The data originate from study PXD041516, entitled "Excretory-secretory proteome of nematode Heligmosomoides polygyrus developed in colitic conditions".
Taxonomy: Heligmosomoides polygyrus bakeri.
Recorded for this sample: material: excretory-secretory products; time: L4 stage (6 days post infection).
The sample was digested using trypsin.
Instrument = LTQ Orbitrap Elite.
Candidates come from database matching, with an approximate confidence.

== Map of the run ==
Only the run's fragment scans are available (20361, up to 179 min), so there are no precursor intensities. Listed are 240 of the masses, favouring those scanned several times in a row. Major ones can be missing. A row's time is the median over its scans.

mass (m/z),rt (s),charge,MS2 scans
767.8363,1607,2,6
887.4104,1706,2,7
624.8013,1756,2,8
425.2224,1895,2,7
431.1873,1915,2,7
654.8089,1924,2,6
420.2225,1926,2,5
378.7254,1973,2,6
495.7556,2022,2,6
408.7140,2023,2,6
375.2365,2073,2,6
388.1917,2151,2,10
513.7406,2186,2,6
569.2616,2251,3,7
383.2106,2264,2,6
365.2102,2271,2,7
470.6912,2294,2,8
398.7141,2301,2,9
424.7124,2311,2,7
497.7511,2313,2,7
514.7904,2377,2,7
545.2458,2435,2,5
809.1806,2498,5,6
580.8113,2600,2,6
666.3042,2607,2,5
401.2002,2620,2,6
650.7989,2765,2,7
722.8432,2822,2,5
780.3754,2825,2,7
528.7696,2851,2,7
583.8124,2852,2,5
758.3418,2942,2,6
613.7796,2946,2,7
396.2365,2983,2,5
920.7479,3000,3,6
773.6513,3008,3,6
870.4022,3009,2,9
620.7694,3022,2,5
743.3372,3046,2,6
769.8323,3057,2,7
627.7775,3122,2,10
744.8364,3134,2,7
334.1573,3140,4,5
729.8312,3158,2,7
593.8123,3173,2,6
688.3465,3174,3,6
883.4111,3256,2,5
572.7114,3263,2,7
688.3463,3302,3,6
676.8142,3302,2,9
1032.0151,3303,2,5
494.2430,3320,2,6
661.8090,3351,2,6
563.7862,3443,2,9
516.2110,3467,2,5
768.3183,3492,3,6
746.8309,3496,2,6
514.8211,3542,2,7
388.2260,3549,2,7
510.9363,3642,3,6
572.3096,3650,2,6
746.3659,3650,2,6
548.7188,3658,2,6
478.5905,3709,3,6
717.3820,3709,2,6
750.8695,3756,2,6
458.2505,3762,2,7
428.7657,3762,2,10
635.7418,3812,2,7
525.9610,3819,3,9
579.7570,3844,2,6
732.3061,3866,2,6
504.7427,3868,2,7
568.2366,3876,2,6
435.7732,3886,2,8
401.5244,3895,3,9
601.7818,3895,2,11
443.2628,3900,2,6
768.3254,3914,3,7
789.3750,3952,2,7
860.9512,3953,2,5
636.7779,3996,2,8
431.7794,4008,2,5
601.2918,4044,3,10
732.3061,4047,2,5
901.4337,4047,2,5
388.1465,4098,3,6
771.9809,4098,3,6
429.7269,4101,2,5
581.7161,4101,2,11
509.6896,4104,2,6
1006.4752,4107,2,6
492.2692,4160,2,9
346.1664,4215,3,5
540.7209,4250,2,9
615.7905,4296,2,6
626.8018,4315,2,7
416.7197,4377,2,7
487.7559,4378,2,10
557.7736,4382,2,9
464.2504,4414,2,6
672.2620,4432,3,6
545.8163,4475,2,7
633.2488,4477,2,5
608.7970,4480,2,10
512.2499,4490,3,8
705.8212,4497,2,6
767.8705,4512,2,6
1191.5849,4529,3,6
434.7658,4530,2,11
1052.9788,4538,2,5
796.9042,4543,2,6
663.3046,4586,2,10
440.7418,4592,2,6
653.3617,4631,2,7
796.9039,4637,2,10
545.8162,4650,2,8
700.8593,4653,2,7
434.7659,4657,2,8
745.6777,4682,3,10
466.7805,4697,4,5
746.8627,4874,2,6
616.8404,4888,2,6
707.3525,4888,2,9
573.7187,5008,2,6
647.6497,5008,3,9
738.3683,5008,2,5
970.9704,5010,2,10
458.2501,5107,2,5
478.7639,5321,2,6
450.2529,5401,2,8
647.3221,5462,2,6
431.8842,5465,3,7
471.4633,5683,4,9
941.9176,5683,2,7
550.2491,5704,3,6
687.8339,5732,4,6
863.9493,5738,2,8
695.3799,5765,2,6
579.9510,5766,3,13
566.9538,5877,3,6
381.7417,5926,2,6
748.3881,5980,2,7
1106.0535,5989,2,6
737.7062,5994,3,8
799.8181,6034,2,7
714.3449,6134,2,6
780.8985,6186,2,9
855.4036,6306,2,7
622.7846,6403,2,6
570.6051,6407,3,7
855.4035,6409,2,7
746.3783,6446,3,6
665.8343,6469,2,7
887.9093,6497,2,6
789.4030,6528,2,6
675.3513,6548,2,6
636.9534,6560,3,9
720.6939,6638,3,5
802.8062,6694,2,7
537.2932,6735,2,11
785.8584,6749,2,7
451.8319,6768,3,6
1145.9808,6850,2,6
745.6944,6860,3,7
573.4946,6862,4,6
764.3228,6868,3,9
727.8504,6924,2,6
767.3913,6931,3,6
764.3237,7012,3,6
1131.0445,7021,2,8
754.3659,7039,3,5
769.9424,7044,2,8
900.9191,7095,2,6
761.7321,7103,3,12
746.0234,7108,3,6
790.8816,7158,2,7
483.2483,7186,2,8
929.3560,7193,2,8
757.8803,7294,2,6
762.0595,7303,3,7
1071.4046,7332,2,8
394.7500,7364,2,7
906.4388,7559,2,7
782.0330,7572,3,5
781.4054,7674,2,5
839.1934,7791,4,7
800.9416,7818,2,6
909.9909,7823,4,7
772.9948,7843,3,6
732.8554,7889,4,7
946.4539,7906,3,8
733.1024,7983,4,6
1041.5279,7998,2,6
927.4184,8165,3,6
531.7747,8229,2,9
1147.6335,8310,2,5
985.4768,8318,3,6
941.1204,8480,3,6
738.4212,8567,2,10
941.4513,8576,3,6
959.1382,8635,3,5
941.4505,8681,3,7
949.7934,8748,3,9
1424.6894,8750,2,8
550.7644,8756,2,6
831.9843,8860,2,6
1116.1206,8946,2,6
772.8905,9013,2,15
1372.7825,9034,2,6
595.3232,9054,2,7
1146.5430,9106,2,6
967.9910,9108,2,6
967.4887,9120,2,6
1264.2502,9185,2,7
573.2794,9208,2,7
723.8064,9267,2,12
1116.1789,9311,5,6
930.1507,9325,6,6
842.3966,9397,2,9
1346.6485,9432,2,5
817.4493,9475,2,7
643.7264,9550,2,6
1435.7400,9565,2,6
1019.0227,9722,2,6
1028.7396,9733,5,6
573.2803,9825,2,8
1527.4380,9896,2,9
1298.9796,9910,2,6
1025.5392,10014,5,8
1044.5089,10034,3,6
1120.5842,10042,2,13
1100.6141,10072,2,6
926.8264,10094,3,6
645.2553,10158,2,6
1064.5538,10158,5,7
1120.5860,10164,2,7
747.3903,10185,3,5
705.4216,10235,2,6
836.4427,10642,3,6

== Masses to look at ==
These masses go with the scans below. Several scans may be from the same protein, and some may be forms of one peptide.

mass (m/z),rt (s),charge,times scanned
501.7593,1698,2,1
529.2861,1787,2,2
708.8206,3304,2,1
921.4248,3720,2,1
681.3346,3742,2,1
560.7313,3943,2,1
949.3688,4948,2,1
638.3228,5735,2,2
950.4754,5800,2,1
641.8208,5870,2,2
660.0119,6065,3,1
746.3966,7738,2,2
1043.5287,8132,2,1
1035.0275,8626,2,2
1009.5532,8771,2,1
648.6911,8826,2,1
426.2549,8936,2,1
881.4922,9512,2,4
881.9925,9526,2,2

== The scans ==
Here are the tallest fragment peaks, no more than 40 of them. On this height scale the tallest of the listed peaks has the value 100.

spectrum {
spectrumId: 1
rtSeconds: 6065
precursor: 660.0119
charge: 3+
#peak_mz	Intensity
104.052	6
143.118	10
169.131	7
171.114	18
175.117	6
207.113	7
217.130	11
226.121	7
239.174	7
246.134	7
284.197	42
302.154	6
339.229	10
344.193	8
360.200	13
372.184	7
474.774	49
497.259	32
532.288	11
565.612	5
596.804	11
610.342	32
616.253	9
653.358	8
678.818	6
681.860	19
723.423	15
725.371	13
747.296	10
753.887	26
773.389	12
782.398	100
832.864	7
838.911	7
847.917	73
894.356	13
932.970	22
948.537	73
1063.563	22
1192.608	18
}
Assignment: LVAC(mmts)TQPRRVAAM(diox)SVAAR [speculative]
Peaks accounted for:
m/z 847.92: y15²⁺
m/z 284.20: b3
m/z 610.34: y11²⁺
m/z 1063.56: y10
m/z 932.97: y17²⁺
m/z 532.29: y10²⁺
m/z 838.91: y15-H2O²⁺
m/z 104.05: imm M
m/z 175.12: y1
m/z 565.61: y15³⁺

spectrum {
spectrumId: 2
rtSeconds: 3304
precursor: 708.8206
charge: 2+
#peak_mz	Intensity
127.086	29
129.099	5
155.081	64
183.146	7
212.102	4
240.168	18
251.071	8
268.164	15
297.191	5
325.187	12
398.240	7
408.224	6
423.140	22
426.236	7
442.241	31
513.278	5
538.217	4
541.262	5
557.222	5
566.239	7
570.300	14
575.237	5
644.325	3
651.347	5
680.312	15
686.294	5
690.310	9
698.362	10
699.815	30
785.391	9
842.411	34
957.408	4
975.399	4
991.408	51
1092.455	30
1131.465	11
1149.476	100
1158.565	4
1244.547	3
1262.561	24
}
Assignment: GPIGTC(mmts)GSQGAP(ox)GPR [fair]
Peaks accounted for:
m/z 1149.48: y12
m/z 155.08: b2
m/z 991.41: y10
m/z 842.41: y9
m/z 442.24: y4
m/z 1092.46: y11
m/z 699.82: parent-H2O²⁺
m/z 127.09: a2
m/z 1262.56: y13
m/z 240.17: a3
m/z 268.16: b3
m/z 680.31: y14²⁺
m/z 570.30: y6
m/z 325.19: b4
m/z 1131.47: y12-H2O
m/z 698.36: y7
m/z 785.39: y8
m/z 426.24: b5
m/z 398.24: a5
m/z 566.24: y12-H2O²⁺
m/z 408.22: b5-H2O
m/z 513.28: y5
m/z 557.22: b6-H2O
m/z 575.24: b6
m/z 297.19: a4
m/z 538.22: y11-NH3²⁺
m/z 975.40: b11
m/z 1244.55: y13-H2O

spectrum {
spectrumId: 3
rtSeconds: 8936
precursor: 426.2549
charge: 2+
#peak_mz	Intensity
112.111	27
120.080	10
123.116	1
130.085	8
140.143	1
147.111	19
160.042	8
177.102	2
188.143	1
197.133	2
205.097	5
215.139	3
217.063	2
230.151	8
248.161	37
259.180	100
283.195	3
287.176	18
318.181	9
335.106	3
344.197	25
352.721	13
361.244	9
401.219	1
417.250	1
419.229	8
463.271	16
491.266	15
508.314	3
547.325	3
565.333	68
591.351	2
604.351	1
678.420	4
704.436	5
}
Assignment: (+26)-FLGFITK [tentative]; (+26)-FLGFLTK [tentative]
Fragments explained for the leading candidate:
m/z 259.18: a2
m/z 565.33: y5
m/z 248.16: y2
m/z 344.20: b3
m/z 147.11: y1
m/z 287.18: b2
m/z 463.27: a4
m/z 491.27: b4
m/z 120.08: imm F
m/z 361.24: y3
m/z 318.18: int LGF
m/z 130.09: y1-NH3
m/z 419.23: int GFIT
m/z 230.15: y2-H2O
m/z 205.10: int GF
m/z 678.42: y6
m/z 215.14: int IT
m/z 547.33: y5-H2O
m/z 508.31: y4
m/z 177.10: int GF-CO
m/z 604.35: b5
m/z 417.25: parent-H2O²⁺

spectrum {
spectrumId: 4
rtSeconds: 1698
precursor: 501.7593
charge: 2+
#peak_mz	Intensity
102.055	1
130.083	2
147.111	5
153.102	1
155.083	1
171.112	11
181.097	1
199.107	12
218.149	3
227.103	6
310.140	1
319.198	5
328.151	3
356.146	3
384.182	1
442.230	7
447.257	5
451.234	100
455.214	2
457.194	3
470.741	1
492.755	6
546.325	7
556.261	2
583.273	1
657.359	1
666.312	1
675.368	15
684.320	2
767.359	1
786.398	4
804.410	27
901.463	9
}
Assignment: TPEEVQTAK [firm]
Peaks accounted for:
m/z 451.23: y8²⁺
m/z 804.41: y7
m/z 675.37: y6
m/z 199.11: b2
m/z 171.11: a2
m/z 901.46: y8
m/z 546.33: y5
m/z 442.23: y8-H2O²⁺
m/z 492.76: parent-H2O²⁺
m/z 227.10: int PE
m/z 319.20: y3
m/z 147.11: y1
m/z 447.26: y4
m/z 786.40: y7-H2O
m/z 218.15: y2
m/z 356.15: int PEE
m/z 457.19: b4
m/z 328.15: b3
m/z 684.32: b6
m/z 556.26: b5
m/z 455.21: int PEEV
m/z 181.10: b2-H2O
m/z 657.36: y6-H2O
m/z 310.14: b3-H2O
m/z 666.31: b6-H2O
m/z 583.27: int PEEVQ
m/z 102.06: imm E
m/z 767.36: b7-H2O

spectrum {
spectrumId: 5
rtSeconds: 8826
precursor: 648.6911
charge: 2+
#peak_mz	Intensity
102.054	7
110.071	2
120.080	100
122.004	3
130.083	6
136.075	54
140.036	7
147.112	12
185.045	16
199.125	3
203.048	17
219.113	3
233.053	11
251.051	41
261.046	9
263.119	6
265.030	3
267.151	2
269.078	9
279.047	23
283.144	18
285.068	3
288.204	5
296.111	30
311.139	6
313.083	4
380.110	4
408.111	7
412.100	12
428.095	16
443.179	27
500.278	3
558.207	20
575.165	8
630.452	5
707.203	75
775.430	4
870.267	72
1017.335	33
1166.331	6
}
Assignment: EC(mmts)FYC(mmts)DFC(mmts)K picked at isotope +1 [firm]
Peaks accounted for:
m/z 120.08: imm F
m/z 707.20: y5
m/z 870.27: y6
m/z 136.08: imm Y
m/z 251.05: a2
m/z 1017.34: y7
m/z 296.11: y2
m/z 443.18: y3
m/z 279.05: b2
m/z 558.21: y4
m/z 283.14: int FY-CO
m/z 428.10: int YC(mmts)D
m/z 412.10: int C(mmts)DF
m/z 147.11: y1
m/z 575.17: int FYC(mmts)D
m/z 102.05: a1
m/z 1166.33: y8
m/z 311.14: int FY
m/z 265.03: int C(mmts)D

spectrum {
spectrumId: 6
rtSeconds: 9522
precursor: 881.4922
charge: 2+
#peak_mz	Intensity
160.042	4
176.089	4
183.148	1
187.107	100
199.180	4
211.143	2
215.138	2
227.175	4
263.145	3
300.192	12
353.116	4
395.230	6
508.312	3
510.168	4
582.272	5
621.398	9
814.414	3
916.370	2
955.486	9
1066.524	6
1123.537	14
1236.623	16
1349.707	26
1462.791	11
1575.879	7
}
Assignment: VSLLLKTLKC(mmts)ASHFR [tentative]
Peaks accounted for:
m/z 187.11: b2
m/z 1349.71: y11
m/z 1236.62: y10
m/z 300.19: b3
m/z 1462.79: y12
m/z 1575.88: y13
m/z 199.18: int LL-CO
m/z 227.18: int LL
m/z 215.14: int TL

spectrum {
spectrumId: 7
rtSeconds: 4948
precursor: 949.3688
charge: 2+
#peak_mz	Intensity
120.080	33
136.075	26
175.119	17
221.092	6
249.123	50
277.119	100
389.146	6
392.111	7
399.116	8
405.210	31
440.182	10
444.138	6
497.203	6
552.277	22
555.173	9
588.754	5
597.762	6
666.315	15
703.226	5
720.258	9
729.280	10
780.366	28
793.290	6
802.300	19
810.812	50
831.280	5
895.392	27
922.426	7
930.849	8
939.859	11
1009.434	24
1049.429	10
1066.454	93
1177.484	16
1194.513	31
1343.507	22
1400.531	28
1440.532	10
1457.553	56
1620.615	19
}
Assignment: FEYGGC(mmts)QGNDNNFETR picked at isotope +1 [firm]
Peaks accounted for:
m/z 277.12: b2
m/z 1066.45: y9
m/z 1457.55: y13
m/z 249.12: a2
m/z 810.81: y14²⁺
m/z 120.08: imm F
m/z 1194.51: y10
m/z 405.21: y3
m/z 1400.53: y12
m/z 780.37: y6
m/z 895.39: y7
m/z 136.08: imm Y
m/z 1009.43: y8
m/z 1343.51: y11
m/z 552.28: y4
m/z 802.30: y14-NH3²⁺
m/z 1620.62: y14
m/z 175.12: y1
m/z 1177.48: y10-NH3
m/z 666.32: y5
m/z 939.86: parent-H2O²⁺
m/z 440.18: b3
m/z 1440.53: y13-NH3
m/z 1049.43: y9-NH3
m/z 729.28: y13²⁺
m/z 597.76: y10²⁺
m/z 221.09: int YG
m/z 497.20: b4
m/z 703.23: b6
m/z 831.28: b7
m/z 588.75: y10-H2O²⁺

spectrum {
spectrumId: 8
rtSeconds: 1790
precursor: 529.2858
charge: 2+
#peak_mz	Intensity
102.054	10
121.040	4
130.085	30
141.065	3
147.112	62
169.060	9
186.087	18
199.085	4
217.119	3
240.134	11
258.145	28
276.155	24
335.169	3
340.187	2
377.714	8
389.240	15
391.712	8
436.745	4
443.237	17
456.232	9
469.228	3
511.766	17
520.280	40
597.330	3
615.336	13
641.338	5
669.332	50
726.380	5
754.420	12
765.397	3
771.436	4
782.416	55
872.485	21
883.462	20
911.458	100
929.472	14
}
Assignment: GQTRPELEK [firm]
Peaks accounted for:
m/z 911.46: b8
m/z 147.11: y1
m/z 782.42: b7
m/z 669.33: b6
m/z 520.28: parent-H2O²⁺
m/z 130.09: y1-NH3
m/z 258.15: y2-H2O
m/z 276.16: y2
m/z 872.49: y7
m/z 883.46: a8
m/z 186.09: b2
m/z 443.24: b4
m/z 389.24: y3
m/z 615.34: y5
m/z 754.42: a7
m/z 102.05: imm E
m/z 456.23: b8²⁺
m/z 169.06: b2-NH3
m/z 391.71: b7²⁺
m/z 641.34: a6
m/z 436.75: y7²⁺
m/z 771.44: y6
m/z 597.33: y5-H2O
m/z 335.17: b6²⁺
m/z 469.23: int PELE
m/z 340.19: int PEL

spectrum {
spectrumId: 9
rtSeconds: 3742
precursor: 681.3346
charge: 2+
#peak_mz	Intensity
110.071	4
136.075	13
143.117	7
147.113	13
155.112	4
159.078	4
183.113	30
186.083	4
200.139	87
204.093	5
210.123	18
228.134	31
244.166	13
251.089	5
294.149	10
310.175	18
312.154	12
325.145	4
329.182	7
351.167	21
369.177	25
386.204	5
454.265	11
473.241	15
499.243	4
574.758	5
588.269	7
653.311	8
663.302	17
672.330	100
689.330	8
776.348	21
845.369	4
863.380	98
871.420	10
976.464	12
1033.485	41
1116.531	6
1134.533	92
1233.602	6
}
Assignment: QVTGISSTDYYK [firm]
Peaks accounted for:
m/z 672.33: parent-H2O²⁺
m/z 863.38: y7
m/z 1134.53: y10
m/z 200.14: a2
m/z 1033.49: y9
m/z 228.13: b2
m/z 369.18: b4-NH3
m/z 776.35: y6
m/z 210.12: b2-H2O
m/z 310.18: y2
m/z 473.24: y3
m/z 136.08: imm Y
m/z 147.11: y1
m/z 312.15: b3-NH3
m/z 976.46: y8
m/z 871.42: b9-H2O
m/z 588.27: y4
m/z 329.18: b3
m/z 1116.53: y10-H2O
m/z 1233.60: y11
m/z 386.20: b4
m/z 845.37: y7-H2O
m/z 159.08: int TG

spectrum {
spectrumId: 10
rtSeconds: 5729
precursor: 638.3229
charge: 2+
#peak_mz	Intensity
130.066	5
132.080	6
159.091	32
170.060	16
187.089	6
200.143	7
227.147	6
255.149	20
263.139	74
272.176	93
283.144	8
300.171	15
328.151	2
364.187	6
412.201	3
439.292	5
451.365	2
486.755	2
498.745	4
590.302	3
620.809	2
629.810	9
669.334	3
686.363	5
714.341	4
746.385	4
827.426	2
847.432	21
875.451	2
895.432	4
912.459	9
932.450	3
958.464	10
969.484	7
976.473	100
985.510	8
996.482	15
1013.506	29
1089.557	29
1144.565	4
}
Assignment: WIETRPETPF [firm]
Peaks accounted for:
m/z 976.47: y8
m/z 272.18: a2
m/z 263.14: y2
m/z 159.09: imm W
m/z 1089.56: y9
m/z 1013.51: b8
m/z 847.43: y7
m/z 996.48: b8-NH3
m/z 300.17: b2
m/z 958.46: y8-H2O
m/z 912.46: b7
m/z 629.81: parent-NH3²⁺
m/z 985.51: a8
m/z 364.19: y3
m/z 686.36: b5
m/z 746.39: y6
m/z 895.43: b7-NH3
m/z 498.75: b8-NH3²⁺
m/z 669.33: b5-NH3
m/z 328.15: int PET

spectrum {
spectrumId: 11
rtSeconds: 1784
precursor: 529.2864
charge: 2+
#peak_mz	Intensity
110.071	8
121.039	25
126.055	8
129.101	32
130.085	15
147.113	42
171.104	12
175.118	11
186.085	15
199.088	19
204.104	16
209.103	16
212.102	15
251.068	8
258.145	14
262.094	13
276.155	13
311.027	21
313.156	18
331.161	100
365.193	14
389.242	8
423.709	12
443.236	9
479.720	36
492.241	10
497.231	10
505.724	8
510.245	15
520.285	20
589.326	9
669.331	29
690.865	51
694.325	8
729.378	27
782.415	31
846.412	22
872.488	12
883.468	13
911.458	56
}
Same precursor as scan 8 and at about the same time. The peaks in common include scan 8's b4, b6, b7, b8, y1, y2, y3 and y7.
Assignment: GQTRPELEK [firm]
Peaks accounted for:
m/z 911.46: b8
m/z 147.11: y1
m/z 129.10: y1-H2O
m/z 782.42: b7
m/z 669.33: b6
m/z 520.29: parent-H2O²⁺
m/z 130.09: y1-NH3
m/z 186.09: b2
m/z 258.15: y2-H2O
m/z 276.16: y2
m/z 883.47: a8
m/z 872.49: y7
m/z 443.24: b4
m/z 389.24: y3

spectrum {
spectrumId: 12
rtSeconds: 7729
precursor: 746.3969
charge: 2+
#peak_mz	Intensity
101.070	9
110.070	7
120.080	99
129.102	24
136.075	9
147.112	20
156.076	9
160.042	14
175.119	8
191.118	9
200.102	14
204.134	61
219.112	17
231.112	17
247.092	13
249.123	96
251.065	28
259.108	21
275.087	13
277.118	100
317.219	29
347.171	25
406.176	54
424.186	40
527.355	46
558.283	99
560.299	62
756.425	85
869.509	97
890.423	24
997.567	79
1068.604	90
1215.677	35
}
Assignment: EFFAQIDNPLLGK [firm]
Peaks accounted for:
m/z 277.12: b2
m/z 120.08: imm F
m/z 869.51: y8
m/z 249.12: a2
m/z 1068.60: y10
m/z 756.43: y7
m/z 997.57: y9
m/z 204.13: y2
m/z 406.18: b3-H2O
m/z 527.36: y5
m/z 424.19: b3
m/z 1215.68: y11
m/z 317.22: y3
m/z 347.17: int FAQ
m/z 129.10: y1-H2O
m/z 259.11: b2-H2O
m/z 147.11: y1
m/z 219.11: int FA
m/z 200.10: int AQ
m/z 191.12: int FA-CO
m/z 101.07: imm Q

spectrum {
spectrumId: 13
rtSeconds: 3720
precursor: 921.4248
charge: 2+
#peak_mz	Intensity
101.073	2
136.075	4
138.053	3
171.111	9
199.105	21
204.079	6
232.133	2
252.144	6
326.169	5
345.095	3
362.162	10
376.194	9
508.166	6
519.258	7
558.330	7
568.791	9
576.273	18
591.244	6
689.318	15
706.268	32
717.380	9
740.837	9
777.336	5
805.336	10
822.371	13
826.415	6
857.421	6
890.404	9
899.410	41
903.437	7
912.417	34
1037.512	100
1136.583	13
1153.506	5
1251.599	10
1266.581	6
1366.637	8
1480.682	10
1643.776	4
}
Assignment: (+26)-TAYNDDVPNHLAEGSGR [fair]
Peaks accounted for:
m/z 1037.51: y10
m/z 912.42: parent-H2O²⁺
m/z 706.27: b6
m/z 199.11: b2
m/z 576.27: y6
m/z 1136.58: y11
m/z 822.37: y15²⁺
m/z 805.34: b7
m/z 1480.68: y14
m/z 1251.60: y12
m/z 376.19: y4
m/z 568.79: y11²⁺
m/z 171.11: a2
m/z 740.84: y14²⁺
m/z 1366.64: y13
m/z 519.26: y10²⁺
m/z 1266.58: b11
m/z 826.42: y8
m/z 591.24: b5
m/z 508.17: int YNDD
m/z 1153.51: b10
m/z 777.34: a7
m/z 136.08: imm Y

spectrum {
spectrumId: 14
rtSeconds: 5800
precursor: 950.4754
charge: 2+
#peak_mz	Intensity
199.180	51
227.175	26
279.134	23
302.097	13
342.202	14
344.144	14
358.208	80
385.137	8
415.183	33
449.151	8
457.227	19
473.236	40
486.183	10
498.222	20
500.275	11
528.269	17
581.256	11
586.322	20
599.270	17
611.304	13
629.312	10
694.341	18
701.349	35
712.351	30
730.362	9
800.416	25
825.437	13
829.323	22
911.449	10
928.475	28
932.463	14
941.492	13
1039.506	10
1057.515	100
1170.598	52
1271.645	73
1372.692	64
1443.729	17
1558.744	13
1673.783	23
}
Assignment: ILDDATTIEQVDIDPNK [good]
Peaks accounted for:
m/z 1057.52: y9
m/z 358.21: y3
m/z 1271.65: y11
m/z 1372.69: y12
m/z 1170.60: y10
m/z 199.18: a2
m/z 473.24: y4
m/z 701.35: y6
m/z 415.18: int LDDA
m/z 712.35: b7-H2O
m/z 928.48: y8
m/z 227.18: b2
m/z 800.42: y7
m/z 1673.78: y15
m/z 586.32: y5
m/z 457.23: b4
m/z 1443.73: y13
m/z 528.27: b5
m/z 342.20: b3
m/z 344.14: int LDD
m/z 825.44: b8-H2O
m/z 611.30: b6-H2O
m/z 302.10: int DDA
m/z 1558.74: y14
m/z 1039.51: y9-H2O
m/z 629.31: b6
m/z 911.45: y8-NH3
m/z 730.36: b7

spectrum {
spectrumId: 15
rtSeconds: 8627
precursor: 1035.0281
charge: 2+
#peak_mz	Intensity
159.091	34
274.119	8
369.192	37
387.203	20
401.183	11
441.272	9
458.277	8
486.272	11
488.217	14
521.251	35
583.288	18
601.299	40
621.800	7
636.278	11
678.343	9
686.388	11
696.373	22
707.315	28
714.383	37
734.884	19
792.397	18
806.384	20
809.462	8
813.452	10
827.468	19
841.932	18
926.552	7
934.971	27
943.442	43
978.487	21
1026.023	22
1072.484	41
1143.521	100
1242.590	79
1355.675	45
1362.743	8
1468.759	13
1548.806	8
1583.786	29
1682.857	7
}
Assignment: ISWVDLLVAEHVADMTNR [firm]
Peaks accounted for:
m/z 1143.52: y10
m/z 1242.59: y11
m/z 1355.68: y12
m/z 943.44: y8
m/z 1072.48: y9
m/z 601.30: b5
m/z 714.38: b6
m/z 369.19: b3-H2O
m/z 521.25: y4
m/z 159.09: imm W
m/z 1583.79: y14
m/z 707.32: y6
m/z 934.97: y16²⁺
m/z 696.37: b6-H2O
m/z 1026.02: parent-H2O²⁺
m/z 978.49: y17²⁺
m/z 806.38: y7
m/z 387.20: b3
m/z 734.88: y13²⁺
m/z 827.47: b7
m/z 841.93: y15²⁺
m/z 583.29: b5-H2O
m/z 792.40: y14²⁺
m/z 488.22: int SWVD
m/z 1468.76: y13
m/z 486.27: b4
m/z 401.18: int WVD
m/z 636.28: y5
m/z 686.39: a6
m/z 678.34: y12²⁺
m/z 441.27: int VDLL
m/z 274.12: int SW
m/z 1548.81: b14
m/z 458.28: a4
m/z 809.46: b7-H2O
m/z 1362.74: b12
m/z 621.80: y11²⁺
m/z 1682.86: y15

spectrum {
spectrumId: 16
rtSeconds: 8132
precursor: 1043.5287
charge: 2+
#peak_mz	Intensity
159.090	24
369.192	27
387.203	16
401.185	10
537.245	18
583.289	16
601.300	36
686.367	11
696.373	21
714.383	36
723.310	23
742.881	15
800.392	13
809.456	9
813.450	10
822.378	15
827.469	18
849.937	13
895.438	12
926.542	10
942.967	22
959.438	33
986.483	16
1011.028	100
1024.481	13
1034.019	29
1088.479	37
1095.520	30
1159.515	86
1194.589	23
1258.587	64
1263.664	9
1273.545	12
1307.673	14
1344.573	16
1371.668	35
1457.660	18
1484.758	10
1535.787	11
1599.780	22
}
Assignment: ISWVDLLVAEHVADM(ox)TNR picked at isotope +1 [firm]
Peaks accounted for:
m/z 1011.03: parent-CH4SO²⁺
m/z 1159.52: y10
m/z 1258.59: y11
m/z 1088.48: y9
m/z 714.38: b6
m/z 601.30: b5
m/z 1371.67: y12
m/z 959.44: y8
m/z 1095.52: y10-CH4SO
m/z 1034.02: parent-H2O²⁺
m/z 369.19: b3-H2O
m/z 159.09: imm W
m/z 1194.59: y11-CH4SO
m/z 723.31: y6
m/z 1599.78: y14
m/z 942.97: y16²⁺
m/z 696.37: b6-H2O
m/z 827.47: b7
m/z 537.25: y4
m/z 583.29: b5-H2O
m/z 986.48: y17²⁺
m/z 387.20: b3
m/z 822.38: y7
m/z 742.88: y13²⁺
m/z 1307.67: y12-CH4SO
m/z 1024.48: y9-CH4SO
m/z 849.94: y15²⁺
m/z 800.39: y14²⁺
m/z 895.44: y8-CH4SO
m/z 1535.79: y14-CH4SO
m/z 1484.76: y13
m/z 401.19: int WVD
m/z 926.54: b8
m/z 809.46: b7-H2O
m/z 1263.66: b11

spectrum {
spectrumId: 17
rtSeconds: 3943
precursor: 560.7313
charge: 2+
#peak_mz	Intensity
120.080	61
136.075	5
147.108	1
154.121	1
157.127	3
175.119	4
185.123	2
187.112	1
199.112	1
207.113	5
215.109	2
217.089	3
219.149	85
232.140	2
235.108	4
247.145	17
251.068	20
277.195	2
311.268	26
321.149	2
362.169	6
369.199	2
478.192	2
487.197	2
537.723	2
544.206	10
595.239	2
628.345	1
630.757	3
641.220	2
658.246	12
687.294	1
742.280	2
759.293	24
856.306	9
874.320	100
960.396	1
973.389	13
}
Assignment: FVDTNGC(mmts)YR [firm]
Peaks accounted for:
m/z 874.32: y7
m/z 219.15: a2
m/z 120.08: imm F
m/z 759.29: y6
m/z 247.15: b2
m/z 973.39: y8
m/z 658.25: y5
m/z 544.21: y4
m/z 856.31: y7-H2O
m/z 362.17: b3
m/z 136.08: imm Y
m/z 175.12: y1
m/z 487.20: y8²⁺
m/z 641.22: y5-NH3
m/z 478.19: y8-H2O²⁺

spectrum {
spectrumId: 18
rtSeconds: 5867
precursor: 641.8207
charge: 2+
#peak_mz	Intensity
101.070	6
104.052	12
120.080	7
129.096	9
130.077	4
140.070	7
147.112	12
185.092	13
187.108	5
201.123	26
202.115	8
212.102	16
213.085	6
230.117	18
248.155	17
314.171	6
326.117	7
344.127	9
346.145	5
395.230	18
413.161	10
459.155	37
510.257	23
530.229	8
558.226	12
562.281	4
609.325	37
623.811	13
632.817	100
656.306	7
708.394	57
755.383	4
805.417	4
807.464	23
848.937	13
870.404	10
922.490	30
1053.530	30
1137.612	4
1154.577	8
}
Assignment: QTMDVVVDFTK [firm]
Peaks accounted for:
m/z 632.82: parent-H2O²⁺
m/z 708.39: y6
m/z 459.16: b4-NH3
m/z 609.33: y5
m/z 922.49: y8
m/z 1053.53: y9
m/z 510.26: y4
m/z 807.46: y7
m/z 395.23: y3
m/z 212.10: b2-H2O
m/z 104.05: imm M
m/z 558.23: b5-NH3
m/z 147.11: y1
m/z 870.40: b8-H2O
m/z 344.13: b3-NH3
m/z 1154.58: y10
m/z 120.08: imm F
m/z 656.31: b6-H2O
m/z 314.17: int DVV
m/z 213.09: b2-NH3
m/z 101.07: a1
m/z 346.15: int MDV
m/z 755.38: b7-H2O

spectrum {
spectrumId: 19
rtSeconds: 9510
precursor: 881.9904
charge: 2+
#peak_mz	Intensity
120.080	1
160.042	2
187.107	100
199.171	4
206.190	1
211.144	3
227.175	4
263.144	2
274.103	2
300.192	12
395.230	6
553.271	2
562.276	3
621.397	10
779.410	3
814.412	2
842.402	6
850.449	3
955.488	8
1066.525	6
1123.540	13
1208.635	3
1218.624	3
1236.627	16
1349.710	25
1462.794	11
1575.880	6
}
Assignment: VSLLLKTLKC(mmts)ASHFR picked at isotope +1 [tentative]
Peaks accounted for:
m/z 187.11: b2
m/z 1349.71: y11
m/z 1236.63: y10
m/z 300.19: b3
m/z 1462.79: y12
m/z 1575.88: y13
m/z 227.18: int LL
m/z 1218.62: y10-H2O
m/z 120.08: imm F

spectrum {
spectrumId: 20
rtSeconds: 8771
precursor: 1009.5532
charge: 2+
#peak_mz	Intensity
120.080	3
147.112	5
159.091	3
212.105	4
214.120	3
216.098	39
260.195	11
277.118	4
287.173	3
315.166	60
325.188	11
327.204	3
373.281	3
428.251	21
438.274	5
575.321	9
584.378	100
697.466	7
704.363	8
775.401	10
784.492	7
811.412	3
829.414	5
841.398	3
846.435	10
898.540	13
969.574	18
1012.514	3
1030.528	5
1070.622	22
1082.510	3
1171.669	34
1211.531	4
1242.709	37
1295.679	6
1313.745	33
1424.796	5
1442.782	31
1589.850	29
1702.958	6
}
Assignment: TNVLFEAATTANSIPNILK picked at isotope +1 [firm]
Peaks accounted for:
m/z 584.38: y5
m/z 315.17: b3
m/z 216.10: b2
m/z 1242.71: y12
m/z 1171.67: y11
m/z 1313.75: y13
m/z 1442.78: y14
m/z 1589.85: y15
m/z 1070.62: y10
m/z 428.25: b4
m/z 969.57: y9
m/z 898.54: y8
m/z 325.19: int IPN
m/z 260.20: y2
m/z 846.44: b8
m/z 775.40: b7
m/z 575.32: b5
m/z 704.36: b6
m/z 784.49: y7
m/z 697.47: y6
m/z 438.27: int IPNI
m/z 829.41: b8-NH3
m/z 1030.53: b10-H2O
m/z 147.11: y1
m/z 212.11: int PN
m/z 277.12: int FE
m/z 287.17: a3
m/z 120.08: imm F
m/z 327.20: int NVL
m/z 214.12: int NV
m/z 373.28: y3

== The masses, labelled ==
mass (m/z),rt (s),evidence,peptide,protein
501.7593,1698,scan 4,TPEEVQTAK,Secreted protein (A0A183FRF5)
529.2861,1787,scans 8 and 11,GQTRPELEK,Rep_fac-A_C domain-containing protein (A0A183FGM4)
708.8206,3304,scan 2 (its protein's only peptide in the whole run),GPIGTC(mmts)GSQGAP(ox)GPR (uncertain),"Col_cuticle_N domain-containing protein (A0A183G3S8), if the peptide is right (rests on one peptide)"
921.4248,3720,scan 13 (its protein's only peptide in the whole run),(+26)-TAYNDDVPNHLAEGSGR (uncertain),"Deoxyribonuclease II (A0A183FJ39), if the peptide is right (rests on one peptide)"
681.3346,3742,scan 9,QVTGISSTDYYK,Secreted protein (A0A183FRF5)
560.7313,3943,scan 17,FVDTNGC(mmts)YR,Secreted protein (A0A183FRF5)
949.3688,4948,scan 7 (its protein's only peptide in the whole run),FEYGGC(mmts)QGNDNNFETR picked at isotope +1,Kunitz/Bovine pancreatic trypsin inhibitor domain protein (A0A3P8CDK5) (rests on one peptide)
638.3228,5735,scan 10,WIETRPETPF,glutathione transferase (Q9NJQ6)
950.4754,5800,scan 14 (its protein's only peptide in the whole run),ILDDATTIEQVDIDPNK,Ubiquitin-like domain-containing protein (A0A183FLX5) (rests on one peptide)
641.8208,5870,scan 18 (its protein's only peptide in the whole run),QTMDVVVDFTK,HTH_48 domain-containing protein (A0A3P8F4J5) (rests on one peptide)
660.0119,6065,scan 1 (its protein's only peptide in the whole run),LVAC(mmts)TQPRRVAAM(diox)SVAAR (only a guess),"RNA helicase (A0A3P8FD91), if the peptide is right (rests on one peptide)"
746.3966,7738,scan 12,EFFAQIDNPLLGK,Rep_fac-A_C domain-containing protein (A0A183FGM4)
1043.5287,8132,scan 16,ISWVDLLVAEHVADM(ox)TNR picked at isotope +1,glutathione transferase (Q9NJQ6)
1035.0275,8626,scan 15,ISWVDLLVAEHVADMTNR,glutathione transferase (Q9NJQ6)
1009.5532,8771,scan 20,TNVLFEAATTANSIPNILK picked at isotope +1,Rep_fac-A_C domain-containing protein (A0A183FGM4)
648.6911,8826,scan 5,EC(mmts)FYC(mmts)DFC(mmts)K picked at isotope +1,Rep_fac-A_C domain-containing protein (A0A183FGM4)
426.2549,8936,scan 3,(+26)-FLGFITK (I or L uncertain),glutathione transferase (Q9NJQ6)
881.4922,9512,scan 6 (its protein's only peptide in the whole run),VSLLLKTLKC(mmts)ASHFR (uncertain),"RNase H domain-containing protein (A0A183G7B3), if the peptide is right (rests on one peptide)"
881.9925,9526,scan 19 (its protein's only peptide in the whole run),VSLLLKTLKC(mmts)ASHFR picked at isotope +1 (uncertain),"RNase H domain-containing protein (A0A183G7B3), if the peptide is right (rests on one peptide)"

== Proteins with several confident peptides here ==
- Scans 3, 10, 15 and 16: 3 peptides of glutathione transferase (Q9NJQ6). These scans cover residues 130-136, 151-168 and 195-204 of its 204 residues.
- Scans 4, 9 and 17: 3 peptides of Secreted protein (HPBE_LOCUS10409, A0A183FRF5). These scans cover residues 20-37 and 102-113 of its 130 residues.
- Scans 5, 8, 11, 12 and 20: 4 peptides of Rep_fac-A_C domain-containing protein (HPBE_LOCUS5823, A0A183FGM4). These scans cover residues 119-127, 198-219 and 279-297 of its 341 residues.